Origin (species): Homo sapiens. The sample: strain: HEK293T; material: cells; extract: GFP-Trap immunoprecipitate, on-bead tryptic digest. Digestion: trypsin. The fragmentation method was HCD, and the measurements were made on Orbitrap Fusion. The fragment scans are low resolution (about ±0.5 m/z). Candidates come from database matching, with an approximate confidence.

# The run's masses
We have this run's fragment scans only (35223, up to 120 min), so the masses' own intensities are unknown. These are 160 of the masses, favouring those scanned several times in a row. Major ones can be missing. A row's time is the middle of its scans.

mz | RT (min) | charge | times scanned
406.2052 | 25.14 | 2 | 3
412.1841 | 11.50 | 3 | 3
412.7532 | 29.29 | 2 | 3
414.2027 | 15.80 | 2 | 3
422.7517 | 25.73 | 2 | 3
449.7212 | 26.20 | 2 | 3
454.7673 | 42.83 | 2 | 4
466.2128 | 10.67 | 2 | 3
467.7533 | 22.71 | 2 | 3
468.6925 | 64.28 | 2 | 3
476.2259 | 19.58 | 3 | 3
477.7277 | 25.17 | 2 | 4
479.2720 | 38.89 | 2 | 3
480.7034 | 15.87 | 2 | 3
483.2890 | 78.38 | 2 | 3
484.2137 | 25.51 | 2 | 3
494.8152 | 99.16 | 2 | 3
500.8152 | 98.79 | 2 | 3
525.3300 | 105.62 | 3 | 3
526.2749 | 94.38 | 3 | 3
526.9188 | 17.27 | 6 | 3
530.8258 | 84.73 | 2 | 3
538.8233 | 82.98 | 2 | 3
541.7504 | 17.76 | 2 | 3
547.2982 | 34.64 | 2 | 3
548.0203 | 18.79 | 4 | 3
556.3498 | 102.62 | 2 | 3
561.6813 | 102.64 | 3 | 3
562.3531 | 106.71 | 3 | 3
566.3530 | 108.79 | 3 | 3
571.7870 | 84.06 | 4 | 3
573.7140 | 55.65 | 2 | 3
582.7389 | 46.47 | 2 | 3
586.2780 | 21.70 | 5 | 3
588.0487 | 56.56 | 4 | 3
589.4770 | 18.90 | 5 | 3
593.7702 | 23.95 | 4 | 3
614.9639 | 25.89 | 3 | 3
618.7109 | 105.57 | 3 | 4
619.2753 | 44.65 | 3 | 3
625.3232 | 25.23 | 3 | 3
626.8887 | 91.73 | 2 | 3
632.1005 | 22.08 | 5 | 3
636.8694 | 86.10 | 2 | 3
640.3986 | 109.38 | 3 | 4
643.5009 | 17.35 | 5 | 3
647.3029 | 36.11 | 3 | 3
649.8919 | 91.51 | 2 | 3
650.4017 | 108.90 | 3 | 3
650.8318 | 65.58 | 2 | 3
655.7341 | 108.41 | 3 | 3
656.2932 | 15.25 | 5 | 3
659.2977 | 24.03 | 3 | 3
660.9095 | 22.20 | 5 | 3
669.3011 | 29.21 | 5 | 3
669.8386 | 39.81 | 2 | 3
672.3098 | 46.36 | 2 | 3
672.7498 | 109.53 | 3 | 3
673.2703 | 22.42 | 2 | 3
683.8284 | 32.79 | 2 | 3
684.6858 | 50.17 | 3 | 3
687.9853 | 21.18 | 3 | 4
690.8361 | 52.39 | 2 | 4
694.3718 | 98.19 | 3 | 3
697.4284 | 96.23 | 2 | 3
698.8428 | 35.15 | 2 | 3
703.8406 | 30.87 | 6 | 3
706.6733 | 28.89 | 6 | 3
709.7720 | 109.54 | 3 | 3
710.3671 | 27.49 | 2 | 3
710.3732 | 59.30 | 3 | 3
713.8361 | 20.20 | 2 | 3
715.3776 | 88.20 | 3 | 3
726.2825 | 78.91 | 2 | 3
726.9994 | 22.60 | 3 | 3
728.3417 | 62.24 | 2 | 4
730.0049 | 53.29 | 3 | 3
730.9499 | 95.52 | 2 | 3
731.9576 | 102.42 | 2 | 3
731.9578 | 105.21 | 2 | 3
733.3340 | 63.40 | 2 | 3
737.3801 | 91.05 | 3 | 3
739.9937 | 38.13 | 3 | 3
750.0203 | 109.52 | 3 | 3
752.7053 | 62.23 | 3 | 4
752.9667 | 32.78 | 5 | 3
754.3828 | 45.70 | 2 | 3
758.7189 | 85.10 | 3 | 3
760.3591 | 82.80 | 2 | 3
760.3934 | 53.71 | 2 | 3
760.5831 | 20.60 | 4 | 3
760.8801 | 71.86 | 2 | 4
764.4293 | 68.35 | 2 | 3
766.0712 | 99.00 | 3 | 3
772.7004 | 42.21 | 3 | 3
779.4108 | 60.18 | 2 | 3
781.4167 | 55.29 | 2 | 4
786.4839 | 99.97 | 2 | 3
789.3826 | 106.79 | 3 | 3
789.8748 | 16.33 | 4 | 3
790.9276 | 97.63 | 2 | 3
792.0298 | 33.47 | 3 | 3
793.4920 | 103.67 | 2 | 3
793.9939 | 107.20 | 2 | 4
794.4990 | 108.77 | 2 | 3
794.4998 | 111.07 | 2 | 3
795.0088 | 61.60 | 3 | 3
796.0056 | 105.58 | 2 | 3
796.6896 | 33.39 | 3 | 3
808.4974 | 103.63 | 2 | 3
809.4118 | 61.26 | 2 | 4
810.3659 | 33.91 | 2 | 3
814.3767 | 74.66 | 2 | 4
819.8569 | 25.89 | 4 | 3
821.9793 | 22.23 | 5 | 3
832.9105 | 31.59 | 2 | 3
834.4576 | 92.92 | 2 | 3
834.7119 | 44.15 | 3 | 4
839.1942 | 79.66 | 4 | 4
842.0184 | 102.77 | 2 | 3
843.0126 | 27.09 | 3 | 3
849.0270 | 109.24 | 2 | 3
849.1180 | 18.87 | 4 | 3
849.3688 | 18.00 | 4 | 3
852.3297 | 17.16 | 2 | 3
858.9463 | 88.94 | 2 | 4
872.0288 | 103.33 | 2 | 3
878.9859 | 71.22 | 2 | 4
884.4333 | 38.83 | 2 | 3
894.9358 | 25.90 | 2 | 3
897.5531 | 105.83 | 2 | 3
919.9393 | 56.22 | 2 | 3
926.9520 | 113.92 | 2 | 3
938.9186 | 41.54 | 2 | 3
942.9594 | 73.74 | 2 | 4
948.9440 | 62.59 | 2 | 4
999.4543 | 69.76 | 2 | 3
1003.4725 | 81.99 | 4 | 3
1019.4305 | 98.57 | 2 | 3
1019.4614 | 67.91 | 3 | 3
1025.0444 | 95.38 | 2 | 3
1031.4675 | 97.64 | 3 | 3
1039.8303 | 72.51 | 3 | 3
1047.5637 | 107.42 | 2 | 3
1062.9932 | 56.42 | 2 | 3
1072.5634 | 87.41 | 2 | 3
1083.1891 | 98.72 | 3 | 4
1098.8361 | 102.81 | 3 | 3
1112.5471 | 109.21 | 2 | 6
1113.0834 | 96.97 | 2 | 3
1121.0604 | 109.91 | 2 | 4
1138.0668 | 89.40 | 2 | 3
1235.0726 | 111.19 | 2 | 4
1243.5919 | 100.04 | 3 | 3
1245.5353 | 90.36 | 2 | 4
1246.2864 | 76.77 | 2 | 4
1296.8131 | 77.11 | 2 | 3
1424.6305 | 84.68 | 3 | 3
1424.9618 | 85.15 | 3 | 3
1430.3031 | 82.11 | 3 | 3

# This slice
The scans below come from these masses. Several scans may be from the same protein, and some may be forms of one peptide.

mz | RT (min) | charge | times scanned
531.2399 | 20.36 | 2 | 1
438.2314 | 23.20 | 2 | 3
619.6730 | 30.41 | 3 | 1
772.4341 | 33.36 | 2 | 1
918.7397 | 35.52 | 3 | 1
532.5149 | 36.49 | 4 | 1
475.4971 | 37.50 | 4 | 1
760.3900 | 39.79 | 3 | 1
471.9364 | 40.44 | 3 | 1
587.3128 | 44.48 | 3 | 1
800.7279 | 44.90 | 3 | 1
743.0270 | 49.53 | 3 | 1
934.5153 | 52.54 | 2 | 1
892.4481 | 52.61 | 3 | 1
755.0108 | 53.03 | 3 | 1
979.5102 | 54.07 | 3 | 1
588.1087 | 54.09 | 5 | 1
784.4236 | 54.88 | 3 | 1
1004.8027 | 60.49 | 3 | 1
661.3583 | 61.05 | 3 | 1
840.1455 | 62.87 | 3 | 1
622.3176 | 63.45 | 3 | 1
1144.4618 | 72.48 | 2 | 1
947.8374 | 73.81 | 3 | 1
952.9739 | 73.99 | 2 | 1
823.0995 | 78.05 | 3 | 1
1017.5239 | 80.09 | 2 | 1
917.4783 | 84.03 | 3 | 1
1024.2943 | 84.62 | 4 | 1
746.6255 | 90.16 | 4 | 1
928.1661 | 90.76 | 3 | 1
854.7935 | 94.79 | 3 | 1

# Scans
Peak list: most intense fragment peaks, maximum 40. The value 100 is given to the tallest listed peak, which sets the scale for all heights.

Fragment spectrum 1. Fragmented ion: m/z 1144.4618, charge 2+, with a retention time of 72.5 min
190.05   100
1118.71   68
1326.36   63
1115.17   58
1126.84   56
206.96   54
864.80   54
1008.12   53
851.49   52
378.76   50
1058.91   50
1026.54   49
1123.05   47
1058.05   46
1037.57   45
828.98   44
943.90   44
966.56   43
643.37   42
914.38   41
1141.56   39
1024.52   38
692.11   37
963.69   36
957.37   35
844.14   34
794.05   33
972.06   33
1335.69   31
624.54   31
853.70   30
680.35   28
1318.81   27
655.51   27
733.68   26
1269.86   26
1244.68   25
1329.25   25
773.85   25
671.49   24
Explained peaks: none made
Shortlist: unknown

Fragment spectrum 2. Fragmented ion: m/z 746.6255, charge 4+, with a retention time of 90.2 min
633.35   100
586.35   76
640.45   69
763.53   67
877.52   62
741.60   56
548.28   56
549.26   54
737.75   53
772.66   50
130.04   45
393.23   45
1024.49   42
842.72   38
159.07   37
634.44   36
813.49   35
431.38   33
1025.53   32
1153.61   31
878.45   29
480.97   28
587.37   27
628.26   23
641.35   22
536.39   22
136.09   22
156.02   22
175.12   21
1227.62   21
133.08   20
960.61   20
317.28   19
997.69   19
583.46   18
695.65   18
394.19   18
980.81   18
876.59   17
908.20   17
Explained peaks:
m/z 136.09: Imm-Y
m/z 159.07: Imm-W
m/z 175.12: y1+
m/z 317.28: y5++
m/z 431.38: b7++
m/z 480.97: b8++
m/z 536.39: y4+
m/z 633.35: y5+
m/z 640.45: b11++
m/z 741.60: b18+++
m/z 763.53: b13-H2O++
m/z 772.66: b13++
m/z 877.52: y7+
m/z 878.45: y7+ isotope
m/z 960.61: b8+
m/z 980.81: b16++
m/z 1024.49: y8+
m/z 1025.53: y8+ isotope
m/z 1153.61: y9+
Shortlist:
- LLNRHNIVFGDYTWTEFDEPFLTR: 99%
Source protein: Pachytene checkpoint protein 2 homolog (TRIP13, Q15645)

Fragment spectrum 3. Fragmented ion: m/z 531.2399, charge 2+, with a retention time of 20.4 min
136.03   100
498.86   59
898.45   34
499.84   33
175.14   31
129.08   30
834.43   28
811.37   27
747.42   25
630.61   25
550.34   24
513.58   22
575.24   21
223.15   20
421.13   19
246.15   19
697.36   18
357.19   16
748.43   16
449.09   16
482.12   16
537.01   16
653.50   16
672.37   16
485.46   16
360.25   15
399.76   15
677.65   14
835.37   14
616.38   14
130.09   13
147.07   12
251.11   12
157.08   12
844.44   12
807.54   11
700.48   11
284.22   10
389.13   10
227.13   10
Explained peaks:
m/z 157.08: y1-H2O+
m/z 175.14: y1+
m/z 223.15: a2+
m/z 251.11: b2+
m/z 421.13: y3+
m/z 550.34: y4+
m/z 697.36: y5+
m/z 811.37: y6+
m/z 898.45: y7+
Shortlist:
- YSNM[+15.9949]EFVR: 99%
Source protein: Uncharacterized protein KIAA0930 (KIAA0930, Q6ICG6)

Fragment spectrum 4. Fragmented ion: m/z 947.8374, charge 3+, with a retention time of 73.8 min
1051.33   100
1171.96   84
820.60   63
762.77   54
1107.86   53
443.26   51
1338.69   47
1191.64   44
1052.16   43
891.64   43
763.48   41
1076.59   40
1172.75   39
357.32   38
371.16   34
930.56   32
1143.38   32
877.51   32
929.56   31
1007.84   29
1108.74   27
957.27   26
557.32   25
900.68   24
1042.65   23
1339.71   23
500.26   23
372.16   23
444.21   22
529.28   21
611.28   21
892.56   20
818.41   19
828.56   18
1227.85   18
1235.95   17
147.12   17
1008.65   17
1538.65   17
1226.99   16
Explained peaks:
m/z 147.12: y1+
m/z 443.26: y4+
m/z 500.26: b5+
m/z 529.28: a6+ or y14+++
m/z 557.32: b6+
m/z 611.28: b7-NH3+
m/z 762.77: y21+++
m/z 828.56: y7+ or b9+
m/z 891.64: b18-H2O++ or y16-H2O++
m/z 900.68: y16++ or b18++
m/z 929.56: y8+ or b10+
m/z 957.27: y17++ or b19++
m/z 1007.84: y18++ or b20++
m/z 1042.65: y9+ or b11+
m/z 1051.33: y19++
m/z 1107.86: y20++
m/z 1143.38: y21++
m/z 1171.96: y22++
m/z 1226.99: y23-H2O++
m/z 1235.95: y23++
Shortlist:
- SGLNQGAISTLQSSDILNLTKEQPQAK: 90%
Source protein: E3 ubiquitin-protein ligase HECTD1 (HECTD1, Q9ULT8)

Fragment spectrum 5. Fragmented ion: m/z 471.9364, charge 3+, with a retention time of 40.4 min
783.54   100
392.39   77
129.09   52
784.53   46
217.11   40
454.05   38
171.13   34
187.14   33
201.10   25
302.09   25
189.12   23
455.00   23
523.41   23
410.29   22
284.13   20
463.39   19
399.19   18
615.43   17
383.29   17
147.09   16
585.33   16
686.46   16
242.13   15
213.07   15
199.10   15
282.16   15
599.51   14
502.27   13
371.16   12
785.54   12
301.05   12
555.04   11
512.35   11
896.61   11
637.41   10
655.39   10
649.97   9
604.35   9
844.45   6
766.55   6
Explained peaks:
m/z 129.09: y1-H2O+
m/z 147.09: y1+
m/z 189.12: a2+
m/z 199.10: b2-H2O+
m/z 217.11: b2+
m/z 392.39: y7++
m/z 399.19: b4-H2O+
m/z 502.27: y4+
m/z 555.04: y10-H2O++
m/z 599.51: y11++
m/z 615.43: y5+
m/z 686.46: y6+
m/z 766.55: y7-NH3+
m/z 783.54: y7+
m/z 784.53: y7+ isotope
m/z 896.61: y8+
Shortlist:
- TDAETLPALKINK: 99%
Source protein: Bifunctional 3'-phosphoadenosine 5'-phosphosulfate synthase 1 (PAPSS1, O43252)

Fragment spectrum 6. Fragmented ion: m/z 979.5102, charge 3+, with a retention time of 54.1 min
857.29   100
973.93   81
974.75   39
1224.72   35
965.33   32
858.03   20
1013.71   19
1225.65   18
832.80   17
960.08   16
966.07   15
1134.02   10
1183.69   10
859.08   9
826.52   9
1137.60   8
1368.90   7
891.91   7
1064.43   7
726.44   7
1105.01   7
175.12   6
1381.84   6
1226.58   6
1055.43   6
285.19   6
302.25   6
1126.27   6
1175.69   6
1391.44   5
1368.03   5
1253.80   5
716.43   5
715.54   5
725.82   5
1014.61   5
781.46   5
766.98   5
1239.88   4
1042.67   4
Explained peaks:
m/z 175.12: y1+
m/z 285.19: a4+
m/z 725.82: b14++
m/z 826.52: y22-H2O+++
m/z 832.80: y22+++
m/z 857.29: b16++ or y15++
m/z 965.33: y17++
m/z 973.93: p-H2O+++
m/z 1013.71: y18++ or b19++
m/z 1064.43: y19++
m/z 1137.60: y10+
m/z 1224.72: y11+
m/z 1225.65: y11+ isotope
m/z 1381.84: b26++
Shortlist:
- ALGAEIVRTPTNARFDSPESHVGVAWR: 90%
Source protein: Cystathionine beta-synthase (CBS, P35520)

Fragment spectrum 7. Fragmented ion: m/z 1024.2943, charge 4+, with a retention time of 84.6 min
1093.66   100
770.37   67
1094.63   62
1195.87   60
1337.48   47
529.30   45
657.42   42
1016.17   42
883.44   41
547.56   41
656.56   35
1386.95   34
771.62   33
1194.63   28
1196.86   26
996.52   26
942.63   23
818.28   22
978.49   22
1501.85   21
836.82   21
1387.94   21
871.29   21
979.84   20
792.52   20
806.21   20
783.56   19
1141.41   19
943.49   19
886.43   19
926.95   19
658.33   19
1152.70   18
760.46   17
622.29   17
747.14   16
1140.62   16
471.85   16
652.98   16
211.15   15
Explained peaks:
m/z 471.85: b9++
m/z 529.30: y4+
m/z 547.56: y9++
m/z 656.56: b13++
m/z 657.42: y5+
m/z 658.33: y5+ isotope
m/z 770.37: y6+
m/z 871.29: b8+
m/z 883.44: y7+
m/z 942.63: b9+
m/z 978.49: y8-H2O+
m/z 996.52: y8+
m/z 1093.66: y9+ or y19++
m/z 1140.62: b11+
m/z 1194.63: y10+
m/z 1195.87: b23++
m/z 1337.48: b26++
m/z 1386.95: b27++
Shortlist:
- KGELESNLAVVNGANISVIQHESPADVQTPLIIQPEQR: 90%
Source protein: Dual E2 ubiquitin-conjugating enzyme/E3 ubiquitin-protein ligase BIRC6 (BIRC6, Q9NR09)

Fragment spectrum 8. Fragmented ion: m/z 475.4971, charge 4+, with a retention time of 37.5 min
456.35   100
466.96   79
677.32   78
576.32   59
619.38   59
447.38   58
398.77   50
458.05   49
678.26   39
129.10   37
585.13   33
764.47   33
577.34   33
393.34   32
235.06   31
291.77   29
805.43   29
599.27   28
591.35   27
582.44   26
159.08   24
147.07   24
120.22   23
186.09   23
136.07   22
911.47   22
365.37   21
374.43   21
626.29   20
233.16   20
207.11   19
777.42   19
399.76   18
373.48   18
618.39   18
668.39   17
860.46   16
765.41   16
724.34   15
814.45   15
Explained peaks:
m/z 120.22: Imm-F
m/z 136.07: Imm-Y
m/z 159.08: Imm-W
m/z 186.09: b2+
m/z 456.35: y8++
m/z 576.32: y5+
m/z 599.27: b5+
m/z 677.32: y6+
m/z 678.26: y6+ isotope
m/z 814.45: y7+
m/z 911.47: y8+
Shortlist:
- KGYLHFLEPHTSGWAR: 99%
Source protein: Kinesin-like protein KIF1A (KIF1A, Q12756)

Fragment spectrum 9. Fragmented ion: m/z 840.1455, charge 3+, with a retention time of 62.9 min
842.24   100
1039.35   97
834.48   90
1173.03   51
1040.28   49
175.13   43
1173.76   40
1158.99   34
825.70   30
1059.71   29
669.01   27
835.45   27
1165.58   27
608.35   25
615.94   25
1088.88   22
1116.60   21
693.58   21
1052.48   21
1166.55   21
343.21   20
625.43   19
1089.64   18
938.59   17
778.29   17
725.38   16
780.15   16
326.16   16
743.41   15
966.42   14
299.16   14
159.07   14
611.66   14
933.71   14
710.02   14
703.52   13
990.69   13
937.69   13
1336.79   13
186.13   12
Explained peaks:
m/z 159.07: a2+
m/z 175.13: y1+
m/z 326.16: b3-NH3+
m/z 343.21: b3+
m/z 625.43: a6+
m/z 778.29: y24+++
m/z 834.48: p-H2O+++
m/z 933.71: y20++
m/z 937.69: y8-H2O+
m/z 938.59: y8-NH3+ or b11+
m/z 990.69: y21++
m/z 1039.35: y22++
m/z 1052.48: b13+
m/z 1059.71: b23++
m/z 1088.88: y23++
m/z 1116.60: b24++
m/z 1165.58: b14+
m/z 1166.55: b14+ isotope
m/z 1173.03: b25++
m/z 1336.79: y12-NH3+
Shortlist:
- SVRVPNGGGGGGGLPISTVREVALLR: 90%
Source protein: Cyclin-dependent kinase 4 (CDK4, P11802)

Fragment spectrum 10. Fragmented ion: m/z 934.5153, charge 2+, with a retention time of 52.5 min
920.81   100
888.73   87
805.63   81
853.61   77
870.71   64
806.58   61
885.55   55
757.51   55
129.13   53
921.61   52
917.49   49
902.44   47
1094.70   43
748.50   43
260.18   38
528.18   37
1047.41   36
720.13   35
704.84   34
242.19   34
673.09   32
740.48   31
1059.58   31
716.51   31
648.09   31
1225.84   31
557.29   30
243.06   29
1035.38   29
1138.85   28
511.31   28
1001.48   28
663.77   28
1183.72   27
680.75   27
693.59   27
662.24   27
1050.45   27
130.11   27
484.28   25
Explained peaks:
m/z 242.19: b2+
m/z 260.18: y2+
m/z 484.28: y4-NH3+
m/z 557.29: b6-NH3+
m/z 648.09: y11++
m/z 748.50: b14++
m/z 757.51: y6+
m/z 870.71: y7+
m/z 1094.70: y9+
Shortlist:
- LQSSASSIHSLQQQLKL: 90%
Source protein: Ubiquitin-conjugating enzyme E2 variant 3 (UEVLD, Q8IX04)

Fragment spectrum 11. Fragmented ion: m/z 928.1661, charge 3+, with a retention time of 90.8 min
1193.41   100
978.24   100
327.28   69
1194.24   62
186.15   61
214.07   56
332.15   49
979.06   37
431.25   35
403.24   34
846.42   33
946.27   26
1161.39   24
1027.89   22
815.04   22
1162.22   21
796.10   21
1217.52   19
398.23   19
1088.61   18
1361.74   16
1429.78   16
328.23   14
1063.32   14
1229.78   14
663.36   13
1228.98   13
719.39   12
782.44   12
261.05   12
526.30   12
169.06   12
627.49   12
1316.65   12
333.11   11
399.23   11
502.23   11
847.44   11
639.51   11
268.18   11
Explained peaks:
m/z 186.15: a2+ or y2-H2O+
m/z 214.07: b2+
m/z 327.28: b3+
m/z 398.23: b4+
m/z 796.10: y21+++
m/z 846.42: y7+
m/z 847.44: y7+ isotope
m/z 978.24: y17++
m/z 1027.89: y18++
m/z 1063.32: y19++
m/z 1088.61: y9+
m/z 1193.41: y21++
m/z 1217.52: y10+
m/z 1228.98: y22++
m/z 1316.65: y11+
m/z 1429.78: y12+
Shortlist:
- NVLAPYAVPSELVLVEEIPRNQM[+15.9949]GK: 90%
Source protein: Malonate--CoA ligase ACSF3, mitochondrial (ACSF3, Q4G176)

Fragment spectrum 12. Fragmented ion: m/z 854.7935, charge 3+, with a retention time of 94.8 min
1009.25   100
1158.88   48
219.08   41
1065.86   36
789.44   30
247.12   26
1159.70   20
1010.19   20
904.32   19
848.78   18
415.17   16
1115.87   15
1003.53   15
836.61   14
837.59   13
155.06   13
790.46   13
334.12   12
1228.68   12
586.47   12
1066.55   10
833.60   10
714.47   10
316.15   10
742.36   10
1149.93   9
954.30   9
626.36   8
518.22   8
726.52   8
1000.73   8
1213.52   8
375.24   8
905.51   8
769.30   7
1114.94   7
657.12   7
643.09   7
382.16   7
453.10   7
Explained peaks:
m/z 219.08: a2+
m/z 247.12: b2+
m/z 316.15: b3-H2O+
m/z 334.12: b3+
m/z 375.24: y3+
m/z 415.17: b4-H2O+
m/z 518.22: a5+
m/z 714.47: y6-H2O+
m/z 789.44: y7+
m/z 790.46: y7+ isotope
m/z 848.78: p-H2O+++
m/z 904.32: y8+ or y16++
m/z 1003.53: y9+
m/z 1009.25: y18++
m/z 1065.86: y19++
m/z 1114.94: y20++
m/z 1158.88: y21++
Shortlist:
- M[+15.9949]VSVLPIFRSENAVVDGPFLVEK: 90%
Source protein: NHL repeat-containing protein 2 (NHLRC2, Q8NBF2)

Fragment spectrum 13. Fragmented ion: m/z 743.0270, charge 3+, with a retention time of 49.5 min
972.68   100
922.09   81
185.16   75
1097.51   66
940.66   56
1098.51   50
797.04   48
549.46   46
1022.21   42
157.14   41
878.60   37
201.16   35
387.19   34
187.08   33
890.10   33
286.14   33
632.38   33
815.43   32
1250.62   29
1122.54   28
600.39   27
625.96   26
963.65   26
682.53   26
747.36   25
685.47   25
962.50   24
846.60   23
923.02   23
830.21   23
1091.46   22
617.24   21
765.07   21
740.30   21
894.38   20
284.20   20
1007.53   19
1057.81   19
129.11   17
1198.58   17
Explained peaks:
m/z 157.14: a2+ or y1-H2O+
m/z 185.16: b2+
m/z 284.20: b3+
m/z 625.96: y11++
m/z 632.38: y6+
m/z 682.53: y12++
m/z 740.30: y13++
m/z 747.36: y7+
m/z 797.04: y14++
m/z 878.60: y15++
m/z 894.38: y8+
m/z 922.09: y16++
m/z 963.65: y17-H2O++
m/z 972.68: y17++
m/z 1007.53: y9+
m/z 1022.21: y18++
m/z 1057.81: y19++
m/z 1122.54: y10+
m/z 1250.62: y11+
Shortlist:
- LAVTSYNDIQDLM[+15.9949]DSGNKAR: 99%
Source protein: Kinesin-like protein KIF1A (KIF1A, Q12756)

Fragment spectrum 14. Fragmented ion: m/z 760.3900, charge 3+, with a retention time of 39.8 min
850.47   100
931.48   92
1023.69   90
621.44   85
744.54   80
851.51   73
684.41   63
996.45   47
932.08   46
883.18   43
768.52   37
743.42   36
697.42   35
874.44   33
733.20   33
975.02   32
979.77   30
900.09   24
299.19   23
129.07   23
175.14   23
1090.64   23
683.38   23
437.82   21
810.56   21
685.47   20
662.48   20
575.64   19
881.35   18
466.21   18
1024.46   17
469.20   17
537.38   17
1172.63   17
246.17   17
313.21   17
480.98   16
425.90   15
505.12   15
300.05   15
Explained peaks:
m/z 129.07: a2+
m/z 175.14: y1+
m/z 246.17: y2+
m/z 425.90: y8++
m/z 466.21: y4+
m/z 469.20: b5+
m/z 850.47: y8+
m/z 1090.64: y20++
m/z 1172.63: b11+
Shortlist:
- VGLQANRNTFAEQPSTVGYAR: 90%
Source protein: Mitochondrial 2-oxodicarboxylate carrier (SLC25A21, Q9BQT8)

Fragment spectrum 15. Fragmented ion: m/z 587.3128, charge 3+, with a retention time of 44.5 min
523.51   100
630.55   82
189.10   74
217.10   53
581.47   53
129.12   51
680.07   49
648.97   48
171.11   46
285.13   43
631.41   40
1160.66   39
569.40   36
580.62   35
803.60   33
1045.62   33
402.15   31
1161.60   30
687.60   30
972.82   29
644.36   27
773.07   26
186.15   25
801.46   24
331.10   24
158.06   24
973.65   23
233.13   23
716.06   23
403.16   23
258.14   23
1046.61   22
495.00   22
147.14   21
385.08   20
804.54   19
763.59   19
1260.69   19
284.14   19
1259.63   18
Explained peaks:
m/z 129.12: y1-H2O+
m/z 147.14: y1+
m/z 189.10: a2+
m/z 217.10: b2+
m/z 258.14: y2-NH3+
m/z 331.10: b3+
m/z 385.08: b4-NH3+
m/z 402.15: b4+
m/z 495.00: y8++
m/z 523.51: y9++
m/z 630.55: y11++
m/z 631.41: y5+
m/z 680.07: y12++
m/z 763.59: y14-H2O++
m/z 1045.62: y9+
m/z 1046.61: y9+ isotope
m/z 1160.66: y10+
m/z 1161.60: y10+ isotope
m/z 1259.63: y11+
Shortlist:
- SENAVVDGPFLVEKQK: 99%
Source protein: NHL repeat-containing protein 2 (NHLRC2, Q8NBF2)

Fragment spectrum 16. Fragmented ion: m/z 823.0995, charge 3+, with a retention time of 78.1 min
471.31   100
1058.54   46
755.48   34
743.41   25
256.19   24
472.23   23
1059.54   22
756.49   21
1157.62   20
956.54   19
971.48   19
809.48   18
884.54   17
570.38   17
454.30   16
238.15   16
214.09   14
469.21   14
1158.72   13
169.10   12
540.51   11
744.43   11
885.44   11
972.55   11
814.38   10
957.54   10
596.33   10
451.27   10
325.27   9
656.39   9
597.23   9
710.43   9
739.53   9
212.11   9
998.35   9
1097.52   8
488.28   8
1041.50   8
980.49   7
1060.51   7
Explained peaks:
m/z 214.09: b2+
m/z 451.27: b5-H2O+
m/z 454.30: y4-NH3+
m/z 469.21: b5+
m/z 471.31: y4+
m/z 472.23: y4+ isotope
m/z 570.38: y5+
m/z 710.43: b8+
m/z 755.48: y7+
m/z 809.48: b9+
m/z 884.54: y8+
m/z 956.54: b10+
m/z 957.54: b10+ isotope
m/z 971.48: y9+
m/z 972.55: y9+ isotope
m/z 1041.50: y10-NH3+
m/z 1058.54: y10+
m/z 1059.54: y10+ isotope
m/z 1157.62: y11+
m/z 1158.72: y11+ isotope
Shortlist:
- VNPASPSGVFPASVVSSEGQVPNLK: 99%
Source protein: tRNA wybutosine-synthesizing protein 4 (LCMT2, O60294)

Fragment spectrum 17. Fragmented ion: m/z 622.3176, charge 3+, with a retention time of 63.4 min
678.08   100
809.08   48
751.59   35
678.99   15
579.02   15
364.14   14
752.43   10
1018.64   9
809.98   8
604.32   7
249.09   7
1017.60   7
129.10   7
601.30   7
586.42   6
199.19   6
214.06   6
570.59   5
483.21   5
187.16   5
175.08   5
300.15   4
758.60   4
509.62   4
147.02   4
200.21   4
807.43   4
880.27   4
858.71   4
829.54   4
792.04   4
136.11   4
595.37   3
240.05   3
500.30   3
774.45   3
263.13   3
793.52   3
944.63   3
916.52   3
Explained peaks:
m/z 175.08: y1+
m/z 249.09: b2+
m/z 364.14: b3+
m/z 483.21: a4+
m/z 579.02: y11++
m/z 678.08: y13++
m/z 751.59: y14++
m/z 809.08: y15++
m/z 829.54: y7-NH3+
Shortlist:
- TM[+15.9949]DFPTPAAAFRSPLAR: 90%
Source protein: NFU1 iron-sulfur cluster scaffold homolog, mitochondrial (NFU1, Q9UMS0)

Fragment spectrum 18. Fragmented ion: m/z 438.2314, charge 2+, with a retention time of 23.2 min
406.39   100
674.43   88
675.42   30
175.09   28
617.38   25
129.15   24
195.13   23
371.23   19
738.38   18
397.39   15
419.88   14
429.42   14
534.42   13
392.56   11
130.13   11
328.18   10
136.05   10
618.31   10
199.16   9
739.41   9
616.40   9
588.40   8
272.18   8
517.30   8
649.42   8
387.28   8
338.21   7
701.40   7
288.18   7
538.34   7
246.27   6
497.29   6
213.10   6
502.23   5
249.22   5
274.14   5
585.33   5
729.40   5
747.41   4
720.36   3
Explained peaks:
m/z 175.09: y1+
m/z 195.13: b2+
m/z 274.14: y2+
m/z 387.28: y3+
m/z 429.42: p-H2O++
m/z 517.30: y4-NH3+
m/z 534.42: y4+
m/z 701.40: b6+
m/z 720.36: y6-H2O+
m/z 738.38: y6+
m/z 739.41: y6+ isotope
Shortlist:
- HGM[+15.9949]FLVR: 90%
Source protein: Crk-like protein (CRKL, P46109)

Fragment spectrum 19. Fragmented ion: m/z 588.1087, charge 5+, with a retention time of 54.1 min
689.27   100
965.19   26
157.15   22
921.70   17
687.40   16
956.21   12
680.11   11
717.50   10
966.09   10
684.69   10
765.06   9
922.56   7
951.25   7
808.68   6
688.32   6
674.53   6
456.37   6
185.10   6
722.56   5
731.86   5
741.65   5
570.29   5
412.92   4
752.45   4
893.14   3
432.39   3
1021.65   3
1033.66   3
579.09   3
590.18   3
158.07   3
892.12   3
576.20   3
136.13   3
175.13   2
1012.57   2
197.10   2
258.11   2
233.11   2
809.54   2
Explained peaks:
m/z 157.15: a2+ or y1-H2O+
m/z 175.13: y1+
m/z 185.10: b2+
m/z 412.92: y7++
m/z 432.39: y3+
m/z 570.29: y5-H2O+
m/z 687.40: y6+
m/z 688.32: y6+ isotope
m/z 921.70: b26+++
m/z 956.21: y17-H2O++ or y26+++
m/z 965.19: y17++
Shortlist:
- ALGAEIVRTPTNARFDSPESHVGVAWR: 90%
Source protein: Cystathionine beta-synthase (CBS, P35520)

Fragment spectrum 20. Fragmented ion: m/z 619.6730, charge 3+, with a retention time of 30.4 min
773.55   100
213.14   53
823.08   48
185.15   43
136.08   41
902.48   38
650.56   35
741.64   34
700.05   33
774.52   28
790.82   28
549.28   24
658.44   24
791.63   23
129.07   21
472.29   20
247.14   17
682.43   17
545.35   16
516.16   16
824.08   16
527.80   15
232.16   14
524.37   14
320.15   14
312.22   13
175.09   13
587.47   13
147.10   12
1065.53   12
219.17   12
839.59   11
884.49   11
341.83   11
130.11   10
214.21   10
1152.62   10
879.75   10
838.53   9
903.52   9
Explained peaks:
m/z 129.07: y1-H2O+
m/z 147.10: y1+
m/z 185.15: a2+
m/z 213.14: b2+
m/z 312.22: b3+
m/z 341.83: y7++
m/z 516.16: y15+++
m/z 545.35: y6+
m/z 549.28: y16+++
m/z 650.56: y13++
m/z 682.43: y7+
m/z 700.05: y14++
m/z 773.55: y15++
m/z 823.08: y16++
m/z 838.53: y9+
m/z 879.75: y17++
m/z 1152.62: y12+
Shortlist:
- VLVFVM[+15.9949]GKEGVHGGGLNK: 99%
Source protein: Profilin-2 (PFN2, P35080)

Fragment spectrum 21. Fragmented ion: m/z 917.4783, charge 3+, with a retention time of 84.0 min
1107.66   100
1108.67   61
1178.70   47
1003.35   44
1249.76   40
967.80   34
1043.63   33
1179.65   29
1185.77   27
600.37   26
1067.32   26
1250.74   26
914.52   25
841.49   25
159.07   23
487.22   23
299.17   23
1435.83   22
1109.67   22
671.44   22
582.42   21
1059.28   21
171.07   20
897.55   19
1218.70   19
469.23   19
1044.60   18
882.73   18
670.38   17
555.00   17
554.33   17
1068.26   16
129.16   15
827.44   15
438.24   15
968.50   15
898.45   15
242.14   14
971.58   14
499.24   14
Explained peaks:
m/z 129.16: y1-H2O+
m/z 159.07: Imm-W
m/z 171.07: b2-H2O+
m/z 299.17: b3-H2O+
m/z 438.24: y3+
m/z 487.22: b5-H2O+
m/z 554.33: y9++
m/z 600.37: b6-H2O+
m/z 882.73: y16++
m/z 897.55: y7+
m/z 967.80: y18++
m/z 1003.35: y19++
m/z 1067.32: y20++
m/z 1107.66: y9+
m/z 1108.67: y9+ isotope
m/z 1178.70: y10+
m/z 1179.65: y10+ isotope
m/z 1249.76: y11+
m/z 1250.74: y11+ isotope
m/z 1435.83: y12+
Shortlist:
- STQSTLQAGLAADAWAAPIAM[+15.9949]QIYKK: 90%
Source protein: Interleukin-1 receptor-associated kinase 1 (IRAK1, P51617)

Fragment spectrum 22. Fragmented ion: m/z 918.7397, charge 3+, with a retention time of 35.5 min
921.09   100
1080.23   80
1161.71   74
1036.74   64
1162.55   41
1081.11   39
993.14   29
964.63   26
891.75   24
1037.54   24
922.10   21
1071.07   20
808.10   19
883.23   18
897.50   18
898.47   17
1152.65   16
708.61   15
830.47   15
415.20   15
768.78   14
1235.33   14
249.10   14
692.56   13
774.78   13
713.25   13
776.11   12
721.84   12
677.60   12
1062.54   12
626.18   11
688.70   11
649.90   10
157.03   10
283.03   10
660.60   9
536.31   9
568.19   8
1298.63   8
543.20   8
Explained peaks:
m/z 157.03: a2+
m/z 415.20: b4-H2O+
m/z 536.31: y4+
m/z 568.19: a5+
m/z 649.90: y11++
m/z 774.78: y22+++
m/z 808.10: y15++
m/z 921.09: y17++
m/z 964.63: y18++
m/z 993.14: y19++ or b20-H2O++
m/z 1036.74: y20++
m/z 1071.07: y21-H2O++
m/z 1080.23: y21++
m/z 1152.65: y22-H2O++
m/z 1161.71: y22++
m/z 1235.33: y23++
m/z 1298.63: y11+
Shortlist:
- LATM[+15.9949]YSSGSPEGGSDSSESRSEFLEK: 90%
Source protein: E3 ubiquitin-protein ligase HECTD1 (HECTD1, Q9ULT8)

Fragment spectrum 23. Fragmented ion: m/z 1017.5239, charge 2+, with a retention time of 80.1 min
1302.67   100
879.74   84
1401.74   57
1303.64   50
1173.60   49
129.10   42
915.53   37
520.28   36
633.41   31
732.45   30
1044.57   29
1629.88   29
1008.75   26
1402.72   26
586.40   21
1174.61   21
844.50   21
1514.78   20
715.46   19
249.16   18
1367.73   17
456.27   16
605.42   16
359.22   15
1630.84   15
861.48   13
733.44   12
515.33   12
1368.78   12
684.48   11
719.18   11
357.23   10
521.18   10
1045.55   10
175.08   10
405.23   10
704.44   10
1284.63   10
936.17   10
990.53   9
Explained peaks:
m/z 175.08: y1+
m/z 249.16: a2+
m/z 359.22: y3+
m/z 405.23: b3+
m/z 515.33: y5+
m/z 520.28: b4+
m/z 521.18: b4+ isotope
m/z 586.40: y6+
m/z 605.42: a5+
m/z 633.41: b5+
m/z 704.44: a6+
m/z 715.46: y7+ or b6-NH3+
m/z 732.45: b6+
m/z 733.44: b6+ isotope
m/z 844.50: y8+ or b7-NH3+
m/z 861.48: b7+
m/z 879.74: y16++
m/z 915.53: y9+
m/z 936.17: y17++
m/z 990.53: b8+
m/z 1008.75: p-H2O++
m/z 1044.57: y10+
m/z 1045.55: y10+ isotope
m/z 1173.60: y11+
m/z 1174.61: y11+ isotope
m/z 1284.63: y12-H2O+
m/z 1302.67: y12+
m/z 1303.64: y12+ isotope
m/z 1401.74: y13+
m/z 1402.72: y13+ isotope
m/z 1514.78: y14+
m/z 1629.88: y15+
m/z 1630.84: y15+ isotope
Shortlist:
- YLKDLVEEEAEEAGVALR: 99%
Source protein: Interleukin-1 receptor-associated kinase 1 (IRAK1, P51617)

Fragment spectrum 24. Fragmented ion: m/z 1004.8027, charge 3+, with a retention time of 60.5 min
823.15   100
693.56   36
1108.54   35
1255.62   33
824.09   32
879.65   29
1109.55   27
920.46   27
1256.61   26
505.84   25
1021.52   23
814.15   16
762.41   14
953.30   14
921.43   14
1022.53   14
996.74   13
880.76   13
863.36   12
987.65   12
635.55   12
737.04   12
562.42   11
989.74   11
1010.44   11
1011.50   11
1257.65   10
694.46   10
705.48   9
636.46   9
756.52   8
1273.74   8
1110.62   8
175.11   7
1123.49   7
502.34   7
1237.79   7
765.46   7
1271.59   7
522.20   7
Explained peaks:
m/z 175.11: y1+
m/z 502.34: y10-H2O++
m/z 505.84: b10++
m/z 562.42: b11++
m/z 693.56: b13++
m/z 705.48: y6+
m/z 737.04: b14++
m/z 756.52: b15-H2O++
m/z 762.41: y7+
m/z 765.46: b15++
m/z 814.15: b16-H2O++ or y16++
m/z 823.15: b16++
m/z 863.36: y8+
m/z 879.65: b17++
m/z 920.46: y9+
m/z 921.43: y9+ isotope
m/z 953.30: b18++
m/z 987.65: b19-H2O++
m/z 996.74: b19++
m/z 1010.44: b10+
m/z 1021.52: y10+
m/z 1022.53: y10+ isotope
m/z 1108.54: y11+
m/z 1109.55: y11+ isotope
m/z 1123.49: b11+
m/z 1255.62: y12+
m/z 1256.61: y12+ isotope
Shortlist:
- SLGHSRGEADLFDSGDIFSTGTGSQSVER: 99%
Source protein: WASH complex subunit 2A (WASHC2A, Q641Q2) (or a close relative)

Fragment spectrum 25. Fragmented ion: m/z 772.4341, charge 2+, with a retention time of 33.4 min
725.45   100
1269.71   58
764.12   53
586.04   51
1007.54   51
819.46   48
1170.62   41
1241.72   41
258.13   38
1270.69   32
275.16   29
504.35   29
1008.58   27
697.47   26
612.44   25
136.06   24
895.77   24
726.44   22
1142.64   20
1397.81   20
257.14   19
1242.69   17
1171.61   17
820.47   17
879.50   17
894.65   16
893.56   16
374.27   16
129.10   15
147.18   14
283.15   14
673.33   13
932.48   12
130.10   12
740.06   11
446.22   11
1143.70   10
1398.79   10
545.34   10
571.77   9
Explained peaks:
m/z 129.10: a2+ or y1-H2O+
m/z 136.06: Imm-Y
m/z 147.18: y1+
m/z 257.14: y2-H2O+
m/z 258.13: y2-NH3+
m/z 275.16: y2+
m/z 374.27: y3+
m/z 504.35: b10++
m/z 586.04: b11++
m/z 612.44: b6+
m/z 697.47: a7+
m/z 725.45: b7+
m/z 726.44: b7+ isotope
m/z 819.46: y7+
m/z 820.47: y7+ isotope
m/z 893.56: b9+
m/z 932.48: y8+
m/z 1007.54: b10+
m/z 1008.58: b10+ isotope
m/z 1142.64: a11+
m/z 1170.62: b11+
m/z 1171.61: b11+ isotope
m/z 1241.72: a12+
m/z 1269.71: b12+
m/z 1270.69: b12+ isotope
m/z 1397.81: b13+
m/z 1398.79: b13+ isotope
Shortlist:
- VGREGIIPANYVQK: 99%
Source protein: Tyrosine-protein kinase CSK (CSK, P41240)

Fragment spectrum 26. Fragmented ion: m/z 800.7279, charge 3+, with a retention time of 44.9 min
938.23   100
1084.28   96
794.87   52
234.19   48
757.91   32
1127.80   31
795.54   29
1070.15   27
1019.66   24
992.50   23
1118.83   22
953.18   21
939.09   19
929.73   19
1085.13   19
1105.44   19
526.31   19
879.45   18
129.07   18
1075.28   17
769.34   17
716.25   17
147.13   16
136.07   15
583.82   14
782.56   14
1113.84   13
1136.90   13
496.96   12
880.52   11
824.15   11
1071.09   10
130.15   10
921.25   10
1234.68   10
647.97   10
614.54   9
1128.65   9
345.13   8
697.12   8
Explained peaks:
m/z 129.07: y1-H2O+
m/z 136.07: Imm-Y
m/z 147.13: y1+
m/z 234.19: y2+
m/z 345.13: y3-H2O+
m/z 496.96: b8++
m/z 526.31: y4+
m/z 583.82: y9++
m/z 716.25: b6+
m/z 757.91: y18+++
m/z 794.87: p-H2O+++
m/z 824.15: b13++
m/z 879.45: b7+
m/z 938.23: b15++
m/z 992.50: b8+
m/z 1019.66: b16++
m/z 1075.28: b17-H2O++
m/z 1084.28: b17++
m/z 1105.44: b9+
m/z 1127.80: b18++
m/z 1234.68: b10+
Shortlist:
- EREEATYLLEQQRLDYESK: 99%
Source protein: Kinesin-like protein KIF1A (KIF1A, Q12756)

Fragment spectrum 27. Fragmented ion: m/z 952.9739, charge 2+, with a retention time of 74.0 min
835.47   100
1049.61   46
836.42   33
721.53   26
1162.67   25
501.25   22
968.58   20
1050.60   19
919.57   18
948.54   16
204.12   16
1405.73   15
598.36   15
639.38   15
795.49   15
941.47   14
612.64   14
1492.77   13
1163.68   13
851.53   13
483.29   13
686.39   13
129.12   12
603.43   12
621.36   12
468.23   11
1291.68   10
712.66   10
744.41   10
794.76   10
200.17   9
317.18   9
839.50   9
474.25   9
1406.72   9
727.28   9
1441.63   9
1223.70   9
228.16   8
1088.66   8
Explained peaks:
m/z 204.12: y2+
m/z 317.18: y3+
m/z 483.29: b5-H2O+
m/z 501.25: b5+
m/z 598.36: b6+
m/z 721.53: b15++
m/z 839.50: b9+
m/z 851.53: b17++
m/z 919.57: y9-H2O+
m/z 968.58: b10+
m/z 1049.61: y10-NH3+
m/z 1050.60: y10-NH3+ isotope
m/z 1223.70: b13+
m/z 1441.63: b15+
Shortlist:
- TAAKEPPGSEPSAFAFLNA: 90%
Source protein: AP-4 complex accessory subunit Tepsin (TEPSIN, Q96N21)

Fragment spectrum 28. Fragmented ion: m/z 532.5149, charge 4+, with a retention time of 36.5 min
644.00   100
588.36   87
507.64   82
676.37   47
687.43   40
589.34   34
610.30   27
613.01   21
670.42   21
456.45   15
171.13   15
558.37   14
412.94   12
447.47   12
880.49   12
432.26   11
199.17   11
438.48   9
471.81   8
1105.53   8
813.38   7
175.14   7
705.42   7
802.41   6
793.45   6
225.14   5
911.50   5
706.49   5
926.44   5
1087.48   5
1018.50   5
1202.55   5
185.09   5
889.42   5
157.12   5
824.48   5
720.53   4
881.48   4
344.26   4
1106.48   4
Compared with scan 19, the neutral mass is about 809.48 Da lighter. The peaks in common include scan 19's y1+, y3+, y6+ and y7++.
Explained peaks:
m/z 157.12: y1-H2O+
m/z 171.13: a2+
m/z 175.14: y1+
m/z 199.17: b2+
m/z 412.94: y7++
m/z 432.26: y3+
m/z 447.47: y12+++ or y8-H2O++
m/z 456.45: y8++
m/z 588.36: y5+
m/z 589.34: y5+ isotope
m/z 610.30: y16+++
m/z 613.01: y11++
m/z 644.00: y17+++
m/z 670.42: y12++ or y6-NH3+
m/z 676.37: y18+++
m/z 687.43: y6+
m/z 824.48: y7+
m/z 911.50: y8+
m/z 1087.48: b10+
Shortlist:
- TPTNARFDSPESHVGVAWR: 99%
Source protein: Cystathionine beta-synthase (CBS, P35520)

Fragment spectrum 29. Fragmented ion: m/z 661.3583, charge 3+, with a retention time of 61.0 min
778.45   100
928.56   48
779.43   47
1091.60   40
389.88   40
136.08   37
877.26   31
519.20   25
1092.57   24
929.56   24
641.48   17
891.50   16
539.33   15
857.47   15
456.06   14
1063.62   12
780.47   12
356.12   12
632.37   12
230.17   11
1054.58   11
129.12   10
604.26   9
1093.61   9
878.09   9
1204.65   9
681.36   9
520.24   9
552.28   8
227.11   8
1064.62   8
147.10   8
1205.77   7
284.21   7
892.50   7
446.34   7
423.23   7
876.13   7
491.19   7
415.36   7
Explained peaks:
m/z 129.12: y1-H2O+
m/z 136.08: Imm-Y
m/z 147.10: y1+
m/z 230.17: b2+
m/z 389.88: y6++
m/z 423.23: y3+
m/z 446.34: y7++
m/z 456.06: b9-H2O++
m/z 552.28: y4+
m/z 681.36: y5+
m/z 778.45: y6+
m/z 779.43: y6+ isotope
m/z 857.47: b8+
m/z 877.26: y15++
m/z 891.50: y7+
m/z 892.50: y7+ isotope
m/z 928.56: b9+
m/z 929.56: b9+ isotope
m/z 1054.58: y8+
m/z 1063.62: a10+
m/z 1091.60: b10+
m/z 1092.57: b10+ isotope
m/z 1204.65: b11+
m/z 1205.77: b11+ isotope
Shortlist:
- TQTVRGTLAYLPEEYIK: 99%
Source protein: Interleukin-1 receptor-associated kinase 1 (IRAK1, P51617)

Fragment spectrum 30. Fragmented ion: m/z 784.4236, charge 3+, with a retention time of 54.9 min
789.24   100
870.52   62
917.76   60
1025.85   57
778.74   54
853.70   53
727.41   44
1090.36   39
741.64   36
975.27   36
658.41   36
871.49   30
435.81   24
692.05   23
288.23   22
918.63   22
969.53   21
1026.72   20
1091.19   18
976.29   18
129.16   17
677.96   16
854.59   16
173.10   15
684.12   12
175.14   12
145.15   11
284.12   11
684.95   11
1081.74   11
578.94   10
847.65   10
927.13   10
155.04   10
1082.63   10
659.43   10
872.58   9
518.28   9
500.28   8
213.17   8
Explained peaks:
m/z 145.15: a2+
m/z 155.04: b2-H2O+
m/z 173.10: b2+
m/z 175.14: y1+
m/z 284.12: b3-H2O+
m/z 288.23: y2+
m/z 435.81: y7++
m/z 500.28: b5-H2O+
m/z 518.28: b5+
m/z 578.94: b10++
m/z 658.41: y5+
m/z 659.43: y5+ isotope
m/z 684.12: y17+++
m/z 692.05: b12++
m/z 727.41: y18+++
m/z 741.64: b13++
m/z 778.74: p-H2O+++
m/z 789.24: y13++
m/z 847.65: b15++
m/z 853.70: y14++
m/z 870.52: y7+
m/z 871.49: y7+ isotope
m/z 917.76: y15++
m/z 969.53: y8+
m/z 975.27: y16++
m/z 1025.85: y17++
m/z 1082.63: y9+
m/z 1090.36: y18++
Shortlist:
- ATETDKEPQRLLVPDIQEIR: 99%
Source protein: Kinesin-like protein KIF1A (KIF1A, Q12756)

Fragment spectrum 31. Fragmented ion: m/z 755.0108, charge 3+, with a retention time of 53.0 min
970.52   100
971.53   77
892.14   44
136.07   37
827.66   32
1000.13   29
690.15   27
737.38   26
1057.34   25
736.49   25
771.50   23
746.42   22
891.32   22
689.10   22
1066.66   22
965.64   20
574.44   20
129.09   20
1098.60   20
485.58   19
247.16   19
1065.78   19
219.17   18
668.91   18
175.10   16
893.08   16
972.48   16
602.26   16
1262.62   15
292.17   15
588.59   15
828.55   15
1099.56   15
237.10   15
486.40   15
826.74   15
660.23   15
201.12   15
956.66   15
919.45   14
Explained peaks:
m/z 136.07: Imm-Y
m/z 175.10: y1+
m/z 237.10: a2+
m/z 247.16: b2-H2O+
m/z 602.26: y5+
m/z 892.14: y15++
m/z 956.66: y16++
m/z 1000.13: y17++
Shortlist:
- YTSEDNASFQEIM[+15.9949]EVAKER: 90%
Source protein: Splicing factor ESS-2 homolog (ESS2, Q96DF8)

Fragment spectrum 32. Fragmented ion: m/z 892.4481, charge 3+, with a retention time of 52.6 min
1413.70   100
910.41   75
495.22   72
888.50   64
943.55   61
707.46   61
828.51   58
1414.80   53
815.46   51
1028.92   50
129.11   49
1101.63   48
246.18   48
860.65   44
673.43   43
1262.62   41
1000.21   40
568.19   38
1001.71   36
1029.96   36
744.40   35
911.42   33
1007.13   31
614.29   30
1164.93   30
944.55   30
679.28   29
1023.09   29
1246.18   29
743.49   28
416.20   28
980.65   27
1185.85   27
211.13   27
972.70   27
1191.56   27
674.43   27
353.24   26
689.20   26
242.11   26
Explained peaks:
m/z 353.24: b4+
m/z 416.20: y3+
m/z 495.22: b6+
m/z 673.43: y5+
m/z 707.46: y14++
m/z 744.40: y6+
m/z 815.46: y7+
m/z 910.41: b9+
m/z 911.42: b9+ isotope
m/z 943.55: y8+
m/z 944.55: y8+ isotope
m/z 1101.63: y10+
m/z 1191.56: b12+
m/z 1262.62: b13+
m/z 1413.70: y14+
m/z 1414.80: y14+ isotope
Shortlist:
- AHSGAAPW[+3.9949]QPLAAPSGASAQAAEQLQR: 40%
Source protein: Interleukin-1 receptor-associated kinase 1 (IRAK1, P51617), if the peptide is right

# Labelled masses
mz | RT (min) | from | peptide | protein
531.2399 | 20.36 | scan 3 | YSNM[+15.9949]EFVR | KIAA0930
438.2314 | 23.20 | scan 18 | HGM[+15.9949]FLVR | CRKL
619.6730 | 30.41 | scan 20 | VLVFVM[+15.9949]GKEGVHGGGLNK | PFN2
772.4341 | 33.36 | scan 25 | VGREGIIPANYVQK | CSK
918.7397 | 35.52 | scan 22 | LATM[+15.9949]YSSGSPEGGSDSSESRSEFLEK | HECTD1
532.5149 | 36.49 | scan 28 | TPTNARFDSPESHVGVAWR | CBS
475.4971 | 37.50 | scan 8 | KGYLHFLEPHTSGWAR | KIF1A
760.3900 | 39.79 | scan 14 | VGLQANRNTFAEQPSTVGYAR | SLC25A21
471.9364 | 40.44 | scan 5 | TDAETLPALKINK | PAPSS1
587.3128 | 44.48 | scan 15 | SENAVVDGPFLVEKQK | NHLRC2
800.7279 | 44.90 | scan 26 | EREEATYLLEQQRLDYESK | KIF1A
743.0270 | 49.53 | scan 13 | LAVTSYNDIQDLM[+15.9949]DSGNKAR | KIF1A
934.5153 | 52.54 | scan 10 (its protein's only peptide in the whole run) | LQSSASSIHSLQQQLKL | UEVLD (rests on one peptide)
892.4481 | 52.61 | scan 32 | AHSGAAPW[+3.9949]QPLAAPSGASAQAAEQLQR (only a guess) | IRAK1, if the peptide is right
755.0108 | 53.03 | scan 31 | YTSEDNASFQEIM[+15.9949]EVAKER | ESS2
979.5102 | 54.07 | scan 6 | ALGAEIVRTPTNARFDSPESHVGVAWR | CBS
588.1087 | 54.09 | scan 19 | ALGAEIVRTPTNARFDSPESHVGVAWR | CBS
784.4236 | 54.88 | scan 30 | ATETDKEPQRLLVPDIQEIR | KIF1A
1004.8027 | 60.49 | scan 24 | SLGHSRGEADLFDSGDIFSTGTGSQSVER | WASHC2A (or a close relative)
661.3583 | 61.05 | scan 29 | TQTVRGTLAYLPEEYIK | IRAK1
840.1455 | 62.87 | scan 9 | SVRVPNGGGGGGGLPISTVREVALLR | CDK4
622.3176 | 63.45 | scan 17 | TM[+15.9949]DFPTPAAAFRSPLAR | NFU1
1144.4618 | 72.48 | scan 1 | unassigned | -
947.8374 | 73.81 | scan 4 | SGLNQGAISTLQSSDILNLTKEQPQAK | HECTD1
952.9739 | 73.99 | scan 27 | TAAKEPPGSEPSAFAFLNA | TEPSIN
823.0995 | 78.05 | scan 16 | VNPASPSGVFPASVVSSEGQVPNLK | LCMT2
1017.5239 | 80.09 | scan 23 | YLKDLVEEEAEEAGVALR | IRAK1
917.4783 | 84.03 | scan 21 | STQSTLQAGLAADAWAAPIAM[+15.9949]QIYKK | IRAK1
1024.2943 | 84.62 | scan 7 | KGELESNLAVVNGANISVIQHESPADVQTPLIIQPEQR | BIRC6
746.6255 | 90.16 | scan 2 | LLNRHNIVFGDYTWTEFDEPFLTR | TRIP13
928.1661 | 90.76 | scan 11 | NVLAPYAVPSELVLVEEIPRNQM[+15.9949]GK | ACSF3
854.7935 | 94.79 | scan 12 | M[+15.9949]VSVLPIFRSENAVVDGPFLVEK | NHLRC2

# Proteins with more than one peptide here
- Scans 4 and 22: 2 peptides of E3 ubiquitin-protein ligase HECTD1 (HECTD1, Q9ULT8). These scans cover residues 702-727 and 1961-1987 of its 2610 residues.
- Scans 6, 19 and 28: 2 peptides of Cystathionine beta-synthase (CBS, P35520). These scans cover residues 183-209 of its 551 residues.
- Scans 8, 13, 26 and 30: 4 peptides of Kinesin-like protein KIF1A (KIF1A, Q12756). These scans cover residues 184-203, 652-670, 1552-1571 and 1579-1594 of its 1690 residues.
- Scans 12 and 15: 2 peptides of NHL repeat-containing protein 2 (NHLRC2, Q8NBF2). These scans cover residues 565-589 of its 726 residues.
- Scans 21, 23 and 29: 3 peptides of Interleukin-1 receptor-associated kinase 1 (IRAK1, P51617). These scans cover residues 381-397 and 433-476 of its 712 residues. Scan 32 may belong here too.